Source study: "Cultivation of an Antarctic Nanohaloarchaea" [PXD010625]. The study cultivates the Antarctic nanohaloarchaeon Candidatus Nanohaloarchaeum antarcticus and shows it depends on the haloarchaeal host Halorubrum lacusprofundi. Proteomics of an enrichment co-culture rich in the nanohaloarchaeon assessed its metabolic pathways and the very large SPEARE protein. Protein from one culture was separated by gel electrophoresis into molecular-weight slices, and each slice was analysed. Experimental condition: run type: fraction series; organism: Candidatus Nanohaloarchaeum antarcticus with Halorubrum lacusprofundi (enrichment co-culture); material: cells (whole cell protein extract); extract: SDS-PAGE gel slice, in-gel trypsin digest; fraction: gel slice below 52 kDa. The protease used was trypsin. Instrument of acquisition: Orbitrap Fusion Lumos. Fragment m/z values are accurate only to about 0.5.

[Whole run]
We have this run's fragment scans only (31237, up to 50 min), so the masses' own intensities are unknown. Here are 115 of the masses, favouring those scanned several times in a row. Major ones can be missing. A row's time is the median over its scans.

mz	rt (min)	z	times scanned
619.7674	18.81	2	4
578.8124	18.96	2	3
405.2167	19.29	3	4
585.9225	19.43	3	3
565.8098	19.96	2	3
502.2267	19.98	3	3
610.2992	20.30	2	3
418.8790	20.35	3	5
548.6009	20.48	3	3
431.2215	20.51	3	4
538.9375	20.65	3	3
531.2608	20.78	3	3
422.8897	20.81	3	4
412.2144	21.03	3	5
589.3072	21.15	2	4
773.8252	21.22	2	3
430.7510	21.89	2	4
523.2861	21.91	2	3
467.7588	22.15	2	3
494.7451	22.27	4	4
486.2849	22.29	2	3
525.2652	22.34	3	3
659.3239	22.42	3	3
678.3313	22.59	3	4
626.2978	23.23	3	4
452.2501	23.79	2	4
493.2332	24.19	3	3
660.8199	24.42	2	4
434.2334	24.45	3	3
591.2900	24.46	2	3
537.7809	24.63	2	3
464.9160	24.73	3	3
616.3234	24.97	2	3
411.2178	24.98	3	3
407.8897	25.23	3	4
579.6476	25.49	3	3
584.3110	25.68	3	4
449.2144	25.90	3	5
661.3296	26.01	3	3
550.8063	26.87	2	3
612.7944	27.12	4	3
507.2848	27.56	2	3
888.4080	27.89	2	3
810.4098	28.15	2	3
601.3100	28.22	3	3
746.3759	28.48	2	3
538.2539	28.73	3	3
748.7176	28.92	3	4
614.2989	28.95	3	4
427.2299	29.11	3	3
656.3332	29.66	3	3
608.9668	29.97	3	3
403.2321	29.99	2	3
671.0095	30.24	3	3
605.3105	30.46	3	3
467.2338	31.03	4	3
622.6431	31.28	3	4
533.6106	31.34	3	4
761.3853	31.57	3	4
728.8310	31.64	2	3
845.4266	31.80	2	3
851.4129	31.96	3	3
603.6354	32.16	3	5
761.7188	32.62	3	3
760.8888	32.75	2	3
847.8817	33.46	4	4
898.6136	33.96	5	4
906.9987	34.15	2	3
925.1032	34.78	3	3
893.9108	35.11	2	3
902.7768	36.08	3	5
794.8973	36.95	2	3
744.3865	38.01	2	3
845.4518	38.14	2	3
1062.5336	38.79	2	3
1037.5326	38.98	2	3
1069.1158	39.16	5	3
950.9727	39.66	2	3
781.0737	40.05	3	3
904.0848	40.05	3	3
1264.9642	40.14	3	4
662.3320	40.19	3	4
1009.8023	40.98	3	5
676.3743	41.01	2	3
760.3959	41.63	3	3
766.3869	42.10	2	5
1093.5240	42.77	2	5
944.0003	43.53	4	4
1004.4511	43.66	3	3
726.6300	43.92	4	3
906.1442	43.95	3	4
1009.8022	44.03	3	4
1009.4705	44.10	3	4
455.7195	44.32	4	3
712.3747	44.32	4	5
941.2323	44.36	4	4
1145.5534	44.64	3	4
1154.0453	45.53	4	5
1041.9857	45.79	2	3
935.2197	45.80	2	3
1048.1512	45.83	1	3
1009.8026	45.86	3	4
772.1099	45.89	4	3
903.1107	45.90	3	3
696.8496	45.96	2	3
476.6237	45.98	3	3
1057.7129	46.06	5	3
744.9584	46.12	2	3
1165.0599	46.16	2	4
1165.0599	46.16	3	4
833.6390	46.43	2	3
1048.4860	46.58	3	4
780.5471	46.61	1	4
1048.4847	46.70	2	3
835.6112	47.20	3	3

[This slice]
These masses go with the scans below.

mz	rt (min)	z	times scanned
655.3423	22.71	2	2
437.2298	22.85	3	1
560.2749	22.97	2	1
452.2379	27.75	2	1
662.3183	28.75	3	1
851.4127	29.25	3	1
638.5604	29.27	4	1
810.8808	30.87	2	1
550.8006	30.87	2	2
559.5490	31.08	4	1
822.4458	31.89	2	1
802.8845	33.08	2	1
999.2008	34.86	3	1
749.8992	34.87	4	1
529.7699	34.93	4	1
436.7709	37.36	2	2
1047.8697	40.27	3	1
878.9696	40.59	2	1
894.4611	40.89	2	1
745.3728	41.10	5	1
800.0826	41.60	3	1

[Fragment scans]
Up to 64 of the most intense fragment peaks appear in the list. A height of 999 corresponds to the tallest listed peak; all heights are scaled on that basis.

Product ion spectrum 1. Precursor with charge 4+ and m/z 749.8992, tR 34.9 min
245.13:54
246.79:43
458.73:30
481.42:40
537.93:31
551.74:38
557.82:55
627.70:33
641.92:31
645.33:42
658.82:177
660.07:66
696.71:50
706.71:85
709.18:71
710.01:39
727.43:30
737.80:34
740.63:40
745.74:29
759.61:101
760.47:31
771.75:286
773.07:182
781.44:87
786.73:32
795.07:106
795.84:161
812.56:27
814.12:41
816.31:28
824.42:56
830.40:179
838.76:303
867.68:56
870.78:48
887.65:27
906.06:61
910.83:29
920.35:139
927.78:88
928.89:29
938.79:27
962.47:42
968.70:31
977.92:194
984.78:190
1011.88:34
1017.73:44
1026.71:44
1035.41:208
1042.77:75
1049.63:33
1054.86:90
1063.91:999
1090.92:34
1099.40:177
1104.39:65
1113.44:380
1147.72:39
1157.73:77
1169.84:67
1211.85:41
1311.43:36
Sequence: RIPIPEPVDRDGATASYDDGVLTVTLPK via the M+1 peak
Match probability: 0.99
Ions assigned: y6 at 658.82 | b6 at 706.71 | b13^2+ at 709.18 | b14^2+ at 759.61 | y7 at 771.75 | b15^2+ at 795.07 | b16^2+ at 838.76 | y8 at 870.78 | b17^2+ at 920.35 | y9 at 927.78 | y9 iso1 at 928.89 | b18^2+ at 977.92 | b9 at 1017.73 | b19^2+ at 1035.41 | y10 at 1042.77 | b20-18^2+ at 1054.86 | b20^2+ at 1063.91 | b21^2+ at 1113.44 | y11 at 1157.73 | b22^2+ at 1169.84

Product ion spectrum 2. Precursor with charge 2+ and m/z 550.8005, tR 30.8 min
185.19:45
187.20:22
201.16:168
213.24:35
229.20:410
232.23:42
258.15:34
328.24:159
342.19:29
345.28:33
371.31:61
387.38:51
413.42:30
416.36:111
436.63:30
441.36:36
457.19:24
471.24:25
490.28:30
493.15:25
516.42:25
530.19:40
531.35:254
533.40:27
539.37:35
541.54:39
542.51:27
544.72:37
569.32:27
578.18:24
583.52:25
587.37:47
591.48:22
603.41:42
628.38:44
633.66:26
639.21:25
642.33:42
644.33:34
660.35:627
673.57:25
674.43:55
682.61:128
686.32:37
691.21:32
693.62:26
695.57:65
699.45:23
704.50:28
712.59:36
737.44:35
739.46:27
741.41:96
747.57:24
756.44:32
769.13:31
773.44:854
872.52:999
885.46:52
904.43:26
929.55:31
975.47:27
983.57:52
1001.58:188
Sequence: VEVLEDAIGR
Match probability: 0.99
Ions assigned: a2 at 201.16 | b2 at 229.20 | y2 at 232.23 | b3 at 328.24 | y3 at 345.28 | a4 at 413.42 | y4 at 416.36 | b4 at 441.36 | y5 at 531.35 | y6-18 at 642.33 | y6 at 660.35 | y7 at 773.44 | y8 at 872.52 | y9-18 at 983.57 | y9 at 1001.58

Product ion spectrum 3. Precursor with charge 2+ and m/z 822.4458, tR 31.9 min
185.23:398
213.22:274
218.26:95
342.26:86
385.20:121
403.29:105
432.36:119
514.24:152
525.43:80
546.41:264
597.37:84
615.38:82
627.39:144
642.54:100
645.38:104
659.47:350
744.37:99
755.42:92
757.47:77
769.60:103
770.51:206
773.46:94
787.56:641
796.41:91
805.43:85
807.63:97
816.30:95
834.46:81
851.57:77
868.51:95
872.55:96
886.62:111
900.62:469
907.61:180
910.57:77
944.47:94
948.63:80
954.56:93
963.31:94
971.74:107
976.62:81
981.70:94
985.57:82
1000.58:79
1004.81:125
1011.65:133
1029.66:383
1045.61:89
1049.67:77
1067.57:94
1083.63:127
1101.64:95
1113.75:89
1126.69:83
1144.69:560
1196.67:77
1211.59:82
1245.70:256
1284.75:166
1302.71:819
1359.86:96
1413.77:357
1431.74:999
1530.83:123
Sequence: IVEGTDEIQLNTIAK
Match probability: 0.99
Ions assigned: a2 at 185.23 | b2 at 213.22 | y2 at 218.26 | b3 at 342.26 | y4 at 432.36 | y5 at 546.41 | b6-18 at 597.37 | b6 at 615.38 | y6-17 at 642.54 | y6 at 659.47 | b7 at 744.37 | y7-17 at 770.51 | y7 at 787.56 | y8 at 900.62 | b9 at 985.57 | y9-18 at 1011.65 | y9 at 1029.66 | y10-18 at 1126.69 | y10 at 1144.69 | y11 at 1245.70 | y12-18 at 1284.75 | y12 at 1302.71 | y13-18 at 1413.77 | y13 at 1431.74 | y14 at 1530.83

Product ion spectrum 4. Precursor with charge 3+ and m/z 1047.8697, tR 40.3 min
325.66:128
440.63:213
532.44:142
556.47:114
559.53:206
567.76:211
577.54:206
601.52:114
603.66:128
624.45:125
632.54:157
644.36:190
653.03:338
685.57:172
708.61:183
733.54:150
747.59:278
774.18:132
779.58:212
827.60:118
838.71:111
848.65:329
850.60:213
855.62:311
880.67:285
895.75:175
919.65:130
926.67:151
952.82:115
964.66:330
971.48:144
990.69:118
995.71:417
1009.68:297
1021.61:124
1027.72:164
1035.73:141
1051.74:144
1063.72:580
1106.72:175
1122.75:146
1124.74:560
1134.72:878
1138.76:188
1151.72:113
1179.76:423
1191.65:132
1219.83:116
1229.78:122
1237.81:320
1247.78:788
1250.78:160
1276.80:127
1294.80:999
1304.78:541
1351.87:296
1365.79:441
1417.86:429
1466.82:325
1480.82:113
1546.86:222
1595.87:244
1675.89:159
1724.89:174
Sequence: GSAGQAVHAANVALGLEETAGLEFTGLHPVGAP
Match probability: 0.99
Ions assigned: b12^2+ at 532.44 | y6 at 577.54 | b14^2+ at 624.45 | b15^2+ at 653.03 | b8 at 708.61 | y8 at 747.59 | b17^2+ at 774.18 | b9 at 779.58 | b18^2+ at 838.71 | y9 at 848.65 | b10 at 850.60 | y18^2+ at 919.65 | b11 at 964.66 | y10 at 995.71 | b22^2+ or b32^3+ at 1009.68 | a12 at 1035.73 | b12 at 1063.72 | y11-18 or a13 at 1106.72 | y11 at 1124.74 | b13 at 1134.72 | y12-18 or a14 at 1219.83 | b14-18 at 1229.78 | y12 at 1237.81 | b14 at 1247.78 | y13-18 or a15 at 1276.80 | y13 at 1294.80 | b15 at 1304.78 | b28^2+ at 1351.87 | y14 at 1365.79 | b16 at 1417.86 | y15 at 1466.82 | b17 at 1546.86 | y16 at 1595.87 | b18 at 1675.89 | y17 at 1724.89

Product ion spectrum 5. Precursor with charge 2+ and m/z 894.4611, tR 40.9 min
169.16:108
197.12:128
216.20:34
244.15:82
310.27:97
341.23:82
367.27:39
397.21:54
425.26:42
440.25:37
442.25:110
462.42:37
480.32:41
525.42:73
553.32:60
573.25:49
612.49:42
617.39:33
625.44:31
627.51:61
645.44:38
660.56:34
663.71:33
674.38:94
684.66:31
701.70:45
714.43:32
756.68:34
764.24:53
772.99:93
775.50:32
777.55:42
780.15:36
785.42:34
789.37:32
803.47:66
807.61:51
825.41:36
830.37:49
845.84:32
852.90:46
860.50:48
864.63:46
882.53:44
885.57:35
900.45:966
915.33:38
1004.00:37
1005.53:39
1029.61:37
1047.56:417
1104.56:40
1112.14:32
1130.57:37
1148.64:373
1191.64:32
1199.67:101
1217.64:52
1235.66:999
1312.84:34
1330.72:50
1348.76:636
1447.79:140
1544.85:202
Sequence: GWPVLSTFPETMPGLR
Match probability: 0.99
Ions assigned: a2 at 216.20 | b2 at 244.15 | b3 at 341.23 | y4-17 at 425.26 | b4 at 440.25 | y4 at 442.25 | a5 at 525.42 | b5 at 553.32 | y5 at 573.25 | a6 at 612.49 | y6 at 674.38 | y14^2+ at 772.99 | y7-18 at 785.42 | y7 at 803.47 | a8 at 860.50 | y8-18 at 882.53 | precursor-18^2+ at 885.57 | y8 at 900.45 | y9-18 at 1029.61 | y9 at 1047.56 | y10-18 at 1130.57 | y10 at 1148.64 | y11-18 at 1217.64 | y11 at 1235.66 | y12-18 at 1330.72 | y12 at 1348.76 | y13 at 1447.79 | y14 at 1544.85

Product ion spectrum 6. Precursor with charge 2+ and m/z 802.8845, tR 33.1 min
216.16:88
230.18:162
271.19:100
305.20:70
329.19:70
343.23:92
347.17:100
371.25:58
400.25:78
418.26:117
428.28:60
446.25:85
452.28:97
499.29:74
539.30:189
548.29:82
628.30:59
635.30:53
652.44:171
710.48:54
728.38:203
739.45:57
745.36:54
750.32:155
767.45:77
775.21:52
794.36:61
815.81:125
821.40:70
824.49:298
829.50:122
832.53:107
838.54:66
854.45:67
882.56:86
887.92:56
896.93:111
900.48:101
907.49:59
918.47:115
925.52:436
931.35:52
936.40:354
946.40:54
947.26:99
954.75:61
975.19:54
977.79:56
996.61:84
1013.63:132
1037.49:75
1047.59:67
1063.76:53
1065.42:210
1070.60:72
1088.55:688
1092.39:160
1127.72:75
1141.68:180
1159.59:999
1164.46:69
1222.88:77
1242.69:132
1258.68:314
Sequence: AGSMVAYTGDISFTGK
Match probability: 0.99
Ions assigned: b3 at 216.16 | y3 at 305.20 | b4-18 at 329.19 | b4 at 347.17 | a5 at 418.26 | b5-18 at 428.28 | b5 at 446.25 | y4 at 452.28 | b6-18 at 499.29 | y5 at 539.30 | y6-17 at 635.30 | y6 at 652.44 | y7-17 at 750.32 | y7 at 767.45 | b9-17 at 821.40 | y8 at 824.49 | b9 at 838.54 | y9-18 at 907.49 | y9 at 925.52 | y10-18 at 1070.60 | y10 at 1088.55 | y11-18 at 1141.68 | y11 at 1159.59 | y12 at 1258.68

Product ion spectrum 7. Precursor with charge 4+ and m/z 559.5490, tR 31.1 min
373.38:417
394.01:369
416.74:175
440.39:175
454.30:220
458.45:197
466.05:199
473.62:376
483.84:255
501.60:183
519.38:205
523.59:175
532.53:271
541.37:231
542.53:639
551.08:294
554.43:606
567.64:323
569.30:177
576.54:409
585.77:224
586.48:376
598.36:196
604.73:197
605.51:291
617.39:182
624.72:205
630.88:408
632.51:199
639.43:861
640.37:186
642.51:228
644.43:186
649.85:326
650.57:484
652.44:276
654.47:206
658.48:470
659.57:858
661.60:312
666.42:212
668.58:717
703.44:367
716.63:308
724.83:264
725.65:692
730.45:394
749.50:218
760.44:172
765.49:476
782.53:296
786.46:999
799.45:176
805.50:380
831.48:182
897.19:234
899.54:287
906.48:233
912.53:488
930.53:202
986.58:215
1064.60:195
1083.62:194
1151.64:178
Sequence: RWKDYTTISPSLFGQHVAK via the M+1 peak
Match probability: 0.99
Ions assigned: y7^2+ at 394.01 | y4 at 454.30 | b12^3+ at 483.84 | y10^2+ at 542.53 | b4-17 at 569.30 | b9^2+ at 576.54 | y11^2+ at 585.77 | y6 at 639.43 | y6 iso1 at 640.37 | y12^2+ at 642.51 | b11^2+ at 668.58 | b12^2+ at 724.83 | b5 at 749.50 | y7 at 786.46 | y8 at 899.54 | y9 at 986.58 | b8 at 1064.60 | y10 at 1083.62 | b9 at 1151.64

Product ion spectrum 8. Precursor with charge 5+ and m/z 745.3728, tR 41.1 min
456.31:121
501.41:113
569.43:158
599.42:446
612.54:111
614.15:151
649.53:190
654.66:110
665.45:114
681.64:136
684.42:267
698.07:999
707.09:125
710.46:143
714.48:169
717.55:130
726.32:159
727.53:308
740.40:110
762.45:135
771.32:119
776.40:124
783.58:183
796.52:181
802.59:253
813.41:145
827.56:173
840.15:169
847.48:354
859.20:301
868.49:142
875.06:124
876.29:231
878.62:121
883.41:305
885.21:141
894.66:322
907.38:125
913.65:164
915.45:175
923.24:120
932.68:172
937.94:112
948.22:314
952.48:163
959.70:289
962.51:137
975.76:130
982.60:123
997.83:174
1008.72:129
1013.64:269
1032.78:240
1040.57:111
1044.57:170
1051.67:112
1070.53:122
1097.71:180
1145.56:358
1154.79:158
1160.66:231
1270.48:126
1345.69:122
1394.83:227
Sequence: AGVDLIDLADSLTEDEAVEGAKDPHFWLDPQRAK via the M+1 peak
Match probability: 0.99
Ions assigned: b5 at 456.31 | b6 at 569.43 | y5 at 599.42 | y10^2+ at 649.53 | b7 at 684.42 | y11^2+ at 698.07 | y6 at 714.48 | y7 at 827.56 | y22^3+ at 847.48 | b9 at 868.49 | y15^2+ at 883.41 | y16^2+ at 948.22 | y8 at 1013.64 | b11 at 1070.53 | y19^2+ at 1097.71 | y9 at 1160.66 | y22^2+ at 1270.48 | y11 at 1394.83

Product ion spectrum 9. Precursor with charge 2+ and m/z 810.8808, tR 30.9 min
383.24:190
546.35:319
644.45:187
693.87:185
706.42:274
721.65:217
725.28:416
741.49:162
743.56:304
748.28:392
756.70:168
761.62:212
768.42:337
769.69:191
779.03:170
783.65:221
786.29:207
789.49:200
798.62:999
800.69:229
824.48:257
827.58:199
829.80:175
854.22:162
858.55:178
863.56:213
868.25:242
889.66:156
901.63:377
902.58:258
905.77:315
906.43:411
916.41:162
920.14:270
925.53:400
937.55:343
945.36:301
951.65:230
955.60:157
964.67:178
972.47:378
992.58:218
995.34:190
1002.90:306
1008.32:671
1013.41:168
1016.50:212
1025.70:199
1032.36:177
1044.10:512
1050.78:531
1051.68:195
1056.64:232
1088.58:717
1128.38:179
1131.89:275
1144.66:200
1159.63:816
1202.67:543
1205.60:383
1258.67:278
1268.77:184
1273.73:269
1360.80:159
Against scan 6, the neutral mass is about 15.99 Da heavier. Recurring here: that scan's y8, y9, y10, y11 and y12. Moved by the same mass: that scan's b9 to 854.22.
Sequence: AGSM[Oxidation]VAYTGDISFTGK
Match probability: 0.90
Ions assigned: y8 at 824.48 | b9 at 854.22 | y9 at 925.53 | y10 at 1088.58 | y11 at 1159.63 | y12 at 1258.67

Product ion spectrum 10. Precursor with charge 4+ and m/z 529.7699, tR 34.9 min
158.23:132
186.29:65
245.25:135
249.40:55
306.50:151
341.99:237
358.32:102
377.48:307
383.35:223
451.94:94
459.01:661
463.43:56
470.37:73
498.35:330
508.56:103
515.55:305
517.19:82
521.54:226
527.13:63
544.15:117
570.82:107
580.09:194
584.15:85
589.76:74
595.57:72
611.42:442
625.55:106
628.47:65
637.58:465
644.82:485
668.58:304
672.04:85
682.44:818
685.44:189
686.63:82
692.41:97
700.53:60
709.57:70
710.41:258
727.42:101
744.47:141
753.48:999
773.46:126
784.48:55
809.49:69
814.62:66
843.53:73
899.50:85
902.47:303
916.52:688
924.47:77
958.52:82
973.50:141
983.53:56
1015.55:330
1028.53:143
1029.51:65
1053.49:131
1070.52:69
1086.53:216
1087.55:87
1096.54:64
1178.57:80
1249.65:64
Sequence: NAFRPGTVDELYAALDHAR
Match probability: 0.99
Ions assigned: a2 or y1-17 at 158.23 | b2 at 186.29 | b4^2+ at 245.25 | y5^2+ at 306.50 | y6^2+ at 341.99 | y7^2+ at 377.48 | y3 at 383.35 | y4 at 498.35 | y9^2+ at 515.55 | b10^2+ at 544.15 | y10-18^2+ at 570.82 | y10^2+ at 580.09 | y16^3+ at 595.57 | y5 at 611.42 | y11-18^2+ at 628.47 | y11^2+ at 637.58 | y17^3+ at 644.82 | y6 at 682.44 | b7-17 at 727.42 | b7 at 744.47 | y7 at 753.48 | y15^2+ at 814.62 | b8 at 843.53 | y8-17 at 899.50 | y8 at 916.52 | b9 at 958.52 | b10-17 at 1070.52

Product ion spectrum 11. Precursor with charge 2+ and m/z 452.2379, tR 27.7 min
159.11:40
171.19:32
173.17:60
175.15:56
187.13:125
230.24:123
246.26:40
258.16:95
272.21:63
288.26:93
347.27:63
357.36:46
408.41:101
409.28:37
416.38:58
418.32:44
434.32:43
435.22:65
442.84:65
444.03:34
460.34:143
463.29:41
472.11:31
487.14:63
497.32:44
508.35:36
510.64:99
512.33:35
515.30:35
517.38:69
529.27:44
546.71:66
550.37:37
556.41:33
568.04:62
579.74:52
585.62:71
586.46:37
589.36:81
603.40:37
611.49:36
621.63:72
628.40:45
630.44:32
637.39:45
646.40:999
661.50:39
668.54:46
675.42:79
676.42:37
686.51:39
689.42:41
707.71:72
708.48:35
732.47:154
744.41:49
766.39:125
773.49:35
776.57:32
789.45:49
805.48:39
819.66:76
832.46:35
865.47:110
Sequence: AWGEIATR
Match probability: 0.98
Ions assigned: imm(W) at 159.11 | y1 at 175.15 | a2 at 230.24 | b2 at 258.16 | y3 at 347.27 | y4 at 460.34 | y5 at 589.36 | y6 at 646.40 | y7 at 832.46

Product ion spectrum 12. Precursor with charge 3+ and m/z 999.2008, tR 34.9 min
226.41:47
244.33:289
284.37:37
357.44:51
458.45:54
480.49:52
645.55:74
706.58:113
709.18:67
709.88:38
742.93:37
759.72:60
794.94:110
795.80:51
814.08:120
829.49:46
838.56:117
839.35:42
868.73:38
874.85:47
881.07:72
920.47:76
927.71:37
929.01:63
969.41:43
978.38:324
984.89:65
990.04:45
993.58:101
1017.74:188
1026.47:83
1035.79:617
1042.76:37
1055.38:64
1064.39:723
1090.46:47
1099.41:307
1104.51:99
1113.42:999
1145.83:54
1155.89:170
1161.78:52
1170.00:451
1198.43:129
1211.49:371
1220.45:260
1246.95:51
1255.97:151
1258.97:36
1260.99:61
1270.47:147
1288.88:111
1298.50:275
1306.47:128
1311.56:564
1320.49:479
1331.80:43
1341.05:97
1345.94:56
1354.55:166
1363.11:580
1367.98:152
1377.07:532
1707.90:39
Sequence: RIPIPEPVDRDGATASYDDGVLTVTLPK
Match probability: 0.99
Ions assigned: y2-18 at 226.41 | y2 at 244.33 | y3 at 357.44 | y4 at 458.45 | b4 at 480.49 | b6 at 706.58 | b13^2+ at 709.18 | b14^2+ at 759.72 | b15^2+ at 794.94 | b23^3+ at 814.08 | b16^2+ at 838.56 | b17^2+ at 920.47 | y9 at 927.71 | y19^2+ at 990.04 | precursor-18^3+ at 993.58 | b9 at 1017.74 | b19-18^2+ or b19-17^2+ at 1026.47 | y10 at 1042.76 | b21-18^2+ or b21-17^2+ at 1104.51 | b21^2+ at 1113.42 | b10-18 at 1155.89 | b22^2+ at 1170.00 | b23-18^2+ at 1211.49 | b23^2+ at 1220.45 | y24^2+ at 1258.97 | b11 at 1288.88 | y25-18^2+ at 1306.47 | b25-18^2+ at 1311.56 | b25^2+ at 1320.49 | b12 at 1345.94 | b26-18^2+ at 1367.98 | b26^2+ at 1377.07 | y17 at 1707.90

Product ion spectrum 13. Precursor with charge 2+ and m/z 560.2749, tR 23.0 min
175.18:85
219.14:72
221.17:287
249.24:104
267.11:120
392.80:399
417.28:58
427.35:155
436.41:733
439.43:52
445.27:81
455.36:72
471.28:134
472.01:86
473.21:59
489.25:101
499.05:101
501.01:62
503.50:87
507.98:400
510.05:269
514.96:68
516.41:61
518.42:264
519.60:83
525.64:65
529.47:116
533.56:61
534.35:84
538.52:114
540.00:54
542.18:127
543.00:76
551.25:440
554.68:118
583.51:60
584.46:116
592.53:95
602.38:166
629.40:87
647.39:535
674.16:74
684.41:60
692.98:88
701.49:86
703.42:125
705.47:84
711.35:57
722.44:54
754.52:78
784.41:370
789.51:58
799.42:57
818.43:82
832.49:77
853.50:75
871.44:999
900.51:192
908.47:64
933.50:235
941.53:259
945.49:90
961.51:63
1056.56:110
Sequence: TFSHETLER
Match probability: 0.99
Ions assigned: y1 at 175.18 | a2 at 221.17 | b2 at 249.24 | y6^2+ at 392.80 | y3 at 417.28 | y7^2+ at 436.41 | a4 at 445.27 | b4-18 at 455.36 | y8^2+ at 510.05 | y4 at 518.42 | y4 iso1 at 519.60 | precursor-18^2+ at 551.25 | b5 at 602.38 | y5-18 at 629.40 | y5 at 647.39 | b6 at 703.42 | y6 at 784.41 | b7-17 at 799.42 | y7-18 at 853.50 | y7 at 871.44 | b8 at 945.49

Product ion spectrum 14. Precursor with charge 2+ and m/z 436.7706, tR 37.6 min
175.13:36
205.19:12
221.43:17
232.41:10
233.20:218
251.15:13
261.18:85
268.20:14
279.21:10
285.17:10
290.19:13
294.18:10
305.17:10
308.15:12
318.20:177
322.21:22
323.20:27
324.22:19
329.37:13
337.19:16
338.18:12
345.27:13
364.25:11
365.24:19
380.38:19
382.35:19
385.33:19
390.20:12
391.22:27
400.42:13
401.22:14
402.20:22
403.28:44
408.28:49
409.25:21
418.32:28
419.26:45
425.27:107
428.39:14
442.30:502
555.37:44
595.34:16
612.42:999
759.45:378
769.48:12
Sequence: LFGLPGIR
Match probability: 0.50
Runners-up: LFGLPGLR, 0.50
Mass alone cannot separate the I and L versions.
Ions assigned (top candidate): y1 at 175.13 | a2 at 233.20 | b2 at 261.18 | b3 at 318.20 | a4 at 403.28 | y4-17 at 425.27 | y4 at 442.30 | y5 at 555.37 | y6 at 612.42 | y7 at 759.45

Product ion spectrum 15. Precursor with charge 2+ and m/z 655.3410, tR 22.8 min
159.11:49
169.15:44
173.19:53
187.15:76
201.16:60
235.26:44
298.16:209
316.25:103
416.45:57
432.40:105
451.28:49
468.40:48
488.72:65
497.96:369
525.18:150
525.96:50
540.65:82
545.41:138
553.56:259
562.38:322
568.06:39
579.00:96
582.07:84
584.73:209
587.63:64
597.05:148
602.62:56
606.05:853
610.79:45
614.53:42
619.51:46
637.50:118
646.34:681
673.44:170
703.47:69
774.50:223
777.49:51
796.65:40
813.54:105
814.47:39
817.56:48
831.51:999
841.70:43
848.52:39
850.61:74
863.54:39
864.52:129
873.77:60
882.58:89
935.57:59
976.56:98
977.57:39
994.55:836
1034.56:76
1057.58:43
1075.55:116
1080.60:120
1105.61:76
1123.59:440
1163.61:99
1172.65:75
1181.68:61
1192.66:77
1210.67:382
Sequence: VSEYGTQLREK
Match probability: 0.99
Ions assigned: a2 at 159.11 | b2-18 at 169.15 | b2 at 187.15 | b3-18 at 298.16 | b3 at 316.25 | y7^2+ at 416.45 | y3 at 432.40 | a4 at 451.28 | y8^2+ at 497.96 | y4 at 545.41 | y9-18^2+ at 553.56 | y9^2+ at 562.38 | y10-18^2+ at 597.05 | y10^2+ at 606.05 | precursor-18^2+ at 646.34 | y5 at 673.44 | y6 at 774.50 | y7-18 at 813.54 | y7 at 831.51 | y8-18 at 976.56 | y8 at 994.55 | b9 at 1034.56 | y9-18 at 1105.61 | y9 at 1123.59 | b10 at 1163.61 | y10-18 at 1192.66 | y10 at 1210.67

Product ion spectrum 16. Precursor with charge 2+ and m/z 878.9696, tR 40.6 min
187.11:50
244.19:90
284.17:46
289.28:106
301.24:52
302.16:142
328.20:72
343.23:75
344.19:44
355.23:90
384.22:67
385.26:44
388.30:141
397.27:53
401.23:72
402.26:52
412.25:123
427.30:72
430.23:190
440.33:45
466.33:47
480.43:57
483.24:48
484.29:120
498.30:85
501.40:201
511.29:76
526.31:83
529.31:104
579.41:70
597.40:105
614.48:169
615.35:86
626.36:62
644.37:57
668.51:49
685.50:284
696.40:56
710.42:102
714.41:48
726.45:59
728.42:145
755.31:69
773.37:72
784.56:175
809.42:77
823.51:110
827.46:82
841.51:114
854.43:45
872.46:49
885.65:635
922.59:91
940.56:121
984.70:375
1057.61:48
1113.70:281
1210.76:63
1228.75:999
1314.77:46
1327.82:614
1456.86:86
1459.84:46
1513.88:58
Sequence: GADGEVDEVTVALLVAAK
Match probability: 0.99
Ions assigned: b3 at 244.19 | b4-17 at 284.17 | y3 at 289.28 | b4 at 301.24 | y4 at 388.30 | b5-18 at 412.25 | b5 at 430.23 | y5 at 501.40 | b6-18 at 511.29 | b6 at 529.31 | y6-17 at 597.40 | y6 at 614.48 | y6 iso1 at 615.35 | b7-18 at 626.36 | b7 at 644.37 | y7-17 at 668.51 | y7 at 685.50 | b8-18 at 755.31 | b8 at 773.37 | y8 at 784.56 | y17-18^2+ at 841.51 | b9-18 at 854.43 | b9 at 872.46 | y9 at 885.65 | y10 at 984.70 | y11 at 1113.70 | y12-18 at 1210.76 | y12 at 1228.75 | y13 at 1327.82 | y14 at 1456.86 | y15 at 1513.88

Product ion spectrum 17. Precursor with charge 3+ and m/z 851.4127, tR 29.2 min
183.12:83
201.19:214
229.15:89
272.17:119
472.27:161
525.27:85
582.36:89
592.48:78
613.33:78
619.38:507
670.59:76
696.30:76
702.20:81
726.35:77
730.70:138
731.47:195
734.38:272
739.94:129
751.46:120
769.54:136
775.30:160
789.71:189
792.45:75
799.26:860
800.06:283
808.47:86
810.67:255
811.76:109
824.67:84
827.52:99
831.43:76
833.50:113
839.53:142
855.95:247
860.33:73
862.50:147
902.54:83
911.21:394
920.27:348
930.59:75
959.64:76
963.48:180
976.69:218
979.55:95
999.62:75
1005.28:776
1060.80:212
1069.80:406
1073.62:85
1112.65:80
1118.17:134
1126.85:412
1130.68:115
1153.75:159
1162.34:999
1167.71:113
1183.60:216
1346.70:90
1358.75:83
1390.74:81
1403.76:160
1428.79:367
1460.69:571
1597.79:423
Sequence: EVANEGIQIHGGYGYTKDFPAER via the M+1 peak
Match probability: 0.99
Ions assigned: a2 at 201.19 | b2 at 229.15 | a3 at 272.17 | y4 at 472.27 | b5-18 at 525.27 | b6-18 at 582.36 | y10^2+ at 592.48 | y5 at 619.38 | y18^3+ at 670.59 | b7-17 at 696.30 | y12^2+ at 702.20 | b20^3+ at 726.35 | y13^2+ at 730.70 | y6 at 734.38 | y20^3+ at 751.46 | y21^3+ at 775.30 | y14^2+ at 799.26 | y22^3+ at 808.47 | y15^2+ at 855.95 | y7 at 862.50 | y16-18^2+ at 911.21 | y16^2+ at 920.27 | y8 at 963.48 | y17^2+ at 976.69 | y18^2+ at 1005.28 | y19^2+ at 1069.80 | b10-18 at 1073.62 | y20^2+ at 1126.85 | y21^2+ at 1162.34 | y10 at 1183.60 | y11 at 1346.70 | y12 at 1403.76 | y13 at 1460.69 | y14 at 1597.79

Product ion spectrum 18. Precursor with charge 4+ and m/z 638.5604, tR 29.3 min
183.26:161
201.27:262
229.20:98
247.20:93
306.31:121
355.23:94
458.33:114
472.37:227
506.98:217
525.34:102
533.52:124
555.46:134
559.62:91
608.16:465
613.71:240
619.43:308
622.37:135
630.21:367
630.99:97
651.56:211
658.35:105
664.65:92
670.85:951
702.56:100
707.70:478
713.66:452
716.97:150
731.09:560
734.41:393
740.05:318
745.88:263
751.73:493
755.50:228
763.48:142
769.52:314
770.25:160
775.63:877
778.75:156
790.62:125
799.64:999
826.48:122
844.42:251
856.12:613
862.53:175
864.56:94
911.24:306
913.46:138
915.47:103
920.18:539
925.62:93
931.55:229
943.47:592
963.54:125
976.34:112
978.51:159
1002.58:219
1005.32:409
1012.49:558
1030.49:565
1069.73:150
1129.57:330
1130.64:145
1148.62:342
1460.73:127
Sequence: EVANEGIQIHGGYGYTKDFPAER
Match probability: 0.99
Ions assigned: a2 at 201.27 | b2 at 229.20 | y4 at 472.37 | b5-18 at 525.34 | y14^3+ at 533.52 | y16^3+ at 613.71 | y5 at 619.43 | y17^3+ at 651.56 | y12^2+ at 702.56 | b14^2+ or y19^3+ at 713.66 | y13^2+ at 731.09 | y6 at 734.41 | y20^3+ at 751.73 | y14-18^2+ at 790.62 | y14^2+ at 799.64 | y7-18 at 844.42 | y15^2+ at 856.12 | y7 at 862.53 | y16^2+ at 920.18 | y8 at 963.54 | y18^2+ at 1005.32 | y19^2+ at 1069.73 | b11 at 1148.62 | y13 at 1460.73

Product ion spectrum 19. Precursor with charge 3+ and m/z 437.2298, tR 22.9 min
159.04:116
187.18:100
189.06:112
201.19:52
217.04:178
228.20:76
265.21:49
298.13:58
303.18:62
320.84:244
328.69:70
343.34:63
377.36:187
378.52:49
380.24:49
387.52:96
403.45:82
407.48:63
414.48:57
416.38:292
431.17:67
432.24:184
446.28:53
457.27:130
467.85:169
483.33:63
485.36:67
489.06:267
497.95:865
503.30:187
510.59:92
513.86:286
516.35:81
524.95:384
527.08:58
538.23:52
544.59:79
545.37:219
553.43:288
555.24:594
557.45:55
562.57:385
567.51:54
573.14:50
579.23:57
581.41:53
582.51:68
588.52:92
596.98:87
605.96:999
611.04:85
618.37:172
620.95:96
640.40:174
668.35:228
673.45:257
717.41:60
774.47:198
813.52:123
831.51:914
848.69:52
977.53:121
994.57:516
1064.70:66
Same neutral mass as scan 15, in a different charge state and at about the same time. Shared peaks include that scan's y5, y6, y7, y7^2+, y8, y8^2+, y9^2+ and y10^2+.
Sequence: VSEYGTQLREK
Match probability: 0.99
Ions assigned: b2 at 187.18 | b3-18 at 298.13 | y7^2+ at 416.38 | y3 at 432.24 | y8^2+ at 497.95 | y4 at 545.37 | y9-18^2+ at 553.43 | y9^2+ at 562.57 | b10^2+ at 582.51 | y10-18^2+ at 596.98 | y10^2+ at 605.96 | y5 at 673.45 | y6 at 774.47 | y7-18 at 813.52 | y7 at 831.51 | y8-17 at 977.53 | y8 at 994.57

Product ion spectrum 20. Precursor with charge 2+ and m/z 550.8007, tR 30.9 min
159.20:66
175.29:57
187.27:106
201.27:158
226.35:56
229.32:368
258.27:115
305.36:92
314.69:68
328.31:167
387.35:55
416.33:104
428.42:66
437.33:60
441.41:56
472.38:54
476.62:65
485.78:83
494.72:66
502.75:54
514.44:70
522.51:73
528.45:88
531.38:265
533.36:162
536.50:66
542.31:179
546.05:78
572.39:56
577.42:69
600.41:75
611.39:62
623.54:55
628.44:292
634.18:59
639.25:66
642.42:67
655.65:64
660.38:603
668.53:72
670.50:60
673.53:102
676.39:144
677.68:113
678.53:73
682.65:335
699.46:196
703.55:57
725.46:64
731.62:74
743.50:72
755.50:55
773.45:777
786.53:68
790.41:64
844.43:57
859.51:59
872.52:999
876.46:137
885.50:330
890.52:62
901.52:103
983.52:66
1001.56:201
Same precursor as scan 2 and at about the same time. Recurring here: scan 2's b3, b4, y4, y5, y6, y7, y8 and y9.
Sequence: VEVLEDAIGR
Match probability: 0.99
Ions assigned: y1 at 175.29 | a2 at 201.27 | b2 at 229.32 | b3 at 328.31 | y7^2+ at 387.35 | y4 at 416.33 | b4 at 441.41 | y5 at 531.38 | y6-18 at 642.42 | y6 at 660.38 | y7-18 at 755.50 | y7 at 773.45 | y8 at 872.52 | y9-18 at 983.52 | y9 at 1001.56

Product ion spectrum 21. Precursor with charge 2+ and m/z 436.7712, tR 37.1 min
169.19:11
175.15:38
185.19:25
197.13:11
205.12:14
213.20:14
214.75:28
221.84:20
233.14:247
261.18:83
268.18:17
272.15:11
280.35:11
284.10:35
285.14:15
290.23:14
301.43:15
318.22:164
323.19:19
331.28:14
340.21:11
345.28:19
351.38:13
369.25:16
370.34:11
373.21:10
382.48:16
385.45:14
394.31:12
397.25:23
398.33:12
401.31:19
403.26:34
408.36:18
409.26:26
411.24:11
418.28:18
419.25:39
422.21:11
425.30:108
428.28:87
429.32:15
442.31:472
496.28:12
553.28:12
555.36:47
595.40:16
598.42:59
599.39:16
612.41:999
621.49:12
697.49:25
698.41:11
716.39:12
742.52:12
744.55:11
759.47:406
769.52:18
Sequence: LFGLPGIR
Match probability: 0.50
Runners-up: LFGLPGLR, 0.50
Mass alone cannot separate the I and L versions.
Ions assigned (top candidate): y1 at 175.15 | y4^2+ at 221.84 | a2 at 233.14 | b2 at 261.18 | b3 at 318.22 | a4 at 403.26 | y4-17 at 425.30 | y4 at 442.31 | y5 at 555.36 | y6 at 612.41 | y7 at 759.47

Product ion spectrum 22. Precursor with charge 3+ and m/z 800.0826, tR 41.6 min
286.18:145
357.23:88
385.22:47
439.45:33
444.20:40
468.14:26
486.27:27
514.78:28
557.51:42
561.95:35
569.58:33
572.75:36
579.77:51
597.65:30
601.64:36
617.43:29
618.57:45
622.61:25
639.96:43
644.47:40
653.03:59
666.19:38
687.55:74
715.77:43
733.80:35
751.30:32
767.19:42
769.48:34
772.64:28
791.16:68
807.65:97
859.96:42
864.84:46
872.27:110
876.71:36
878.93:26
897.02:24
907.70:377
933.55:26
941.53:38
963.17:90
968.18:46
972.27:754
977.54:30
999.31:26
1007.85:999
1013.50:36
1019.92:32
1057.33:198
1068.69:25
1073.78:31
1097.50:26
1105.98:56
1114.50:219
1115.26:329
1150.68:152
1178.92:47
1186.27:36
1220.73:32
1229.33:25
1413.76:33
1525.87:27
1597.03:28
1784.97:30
Sequence: VADVAEAEALVSWVRDNEGVLR
Match probability: 0.99
Ions assigned: b3 at 286.18 | a4 at 357.23 | b4 at 385.22 | y4 at 444.20 | y6 at 687.55 | y14^2+ at 807.65 | y15^2+ at 872.27 | y16^2+ at 907.70 | y17-18^2+ at 963.17 | y17^2+ at 972.27 | y18^2+ at 1007.85 | y19^2+ at 1057.33 | b11 at 1068.69 | y20^2+ at 1114.50 | y13-17 at 1525.87

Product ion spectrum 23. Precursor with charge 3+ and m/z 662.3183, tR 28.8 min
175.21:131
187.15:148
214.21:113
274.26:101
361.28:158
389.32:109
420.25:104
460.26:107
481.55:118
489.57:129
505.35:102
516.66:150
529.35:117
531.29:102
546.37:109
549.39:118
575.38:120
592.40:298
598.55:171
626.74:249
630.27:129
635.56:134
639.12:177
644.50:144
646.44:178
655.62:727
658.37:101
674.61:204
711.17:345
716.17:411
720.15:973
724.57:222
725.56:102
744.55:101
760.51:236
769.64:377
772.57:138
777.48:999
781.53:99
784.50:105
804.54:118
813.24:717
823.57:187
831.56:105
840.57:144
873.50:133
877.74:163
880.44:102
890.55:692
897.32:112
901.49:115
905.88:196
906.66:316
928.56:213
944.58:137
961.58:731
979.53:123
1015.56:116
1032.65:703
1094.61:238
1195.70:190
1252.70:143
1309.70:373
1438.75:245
Sequence: SSGESVEGGYAAINASMAKR
Match probability: 0.99
Ions assigned: y1 at 175.21 | b3-18 at 214.21 | b4 at 361.28 | y7^2+ at 389.32 | a5 at 420.25 | y9^2+ at 481.55 | y4 at 505.35 | b6-18 at 529.35 | y5-17 at 575.38 | y5 at 592.40 | y11^2+ at 598.55 | y12^2+ at 626.74 | y6-17 or y13-18^2+ at 646.44 | y13^2+ at 655.62 | b7-18 at 658.37 | y14^2+ at 720.15 | y15-18^2+ or y7-17 at 760.51 | y15^2+ at 769.64 | y7 at 777.48 | y16^2+ at 813.24 | y8-17 at 873.50 | y17^2+ at 877.74 | y8 at 890.55 | y18^2+ or b19^2+ at 905.88 | y9-17 at 944.58 | y9 at 961.58 | y10-17 at 1015.56 | y10 at 1032.65 | y11 at 1195.70 | y12 at 1252.70 | y13 at 1309.70 | y14 at 1438.75

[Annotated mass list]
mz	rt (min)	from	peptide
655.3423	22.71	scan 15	VSEYGTQLREK
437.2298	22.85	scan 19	VSEYGTQLREK
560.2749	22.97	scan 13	TFSHETLER
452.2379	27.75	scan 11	AWGEIATR
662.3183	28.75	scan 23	SSGESVEGGYAAINASMAKR
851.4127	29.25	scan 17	EVANEGIQIHGGYGYTKDFPAER via the M+1 peak
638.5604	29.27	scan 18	EVANEGIQIHGGYGYTKDFPAER
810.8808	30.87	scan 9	AGSM[Oxidation]VAYTGDISFTGK
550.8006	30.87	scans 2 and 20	VEVLEDAIGR
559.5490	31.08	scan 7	RWKDYTTISPSLFGQHVAK via the M+1 peak
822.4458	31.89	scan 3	IVEGTDEIQLNTIAK
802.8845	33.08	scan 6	AGSMVAYTGDISFTGK
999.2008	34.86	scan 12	RIPIPEPVDRDGATASYDDGVLTVTLPK
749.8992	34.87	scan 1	RIPIPEPVDRDGATASYDDGVLTVTLPK via the M+1 peak
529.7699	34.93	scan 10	NAFRPGTVDELYAALDHAR
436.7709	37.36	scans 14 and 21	LFGLPGIR (I or L uncertain)
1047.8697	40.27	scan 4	GSAGQAVHAANVALGLEETAGLEFTGLHPVGAP
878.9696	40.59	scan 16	GADGEVDEVTVALLVAAK
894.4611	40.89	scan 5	GWPVLSTFPETMPGLR
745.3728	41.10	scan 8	AGVDLIDLADSLTEDEAVEGAKDPHFWLDPQRAK via the M+1 peak
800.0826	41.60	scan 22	VADVAEAEALVSWVRDNEGVLR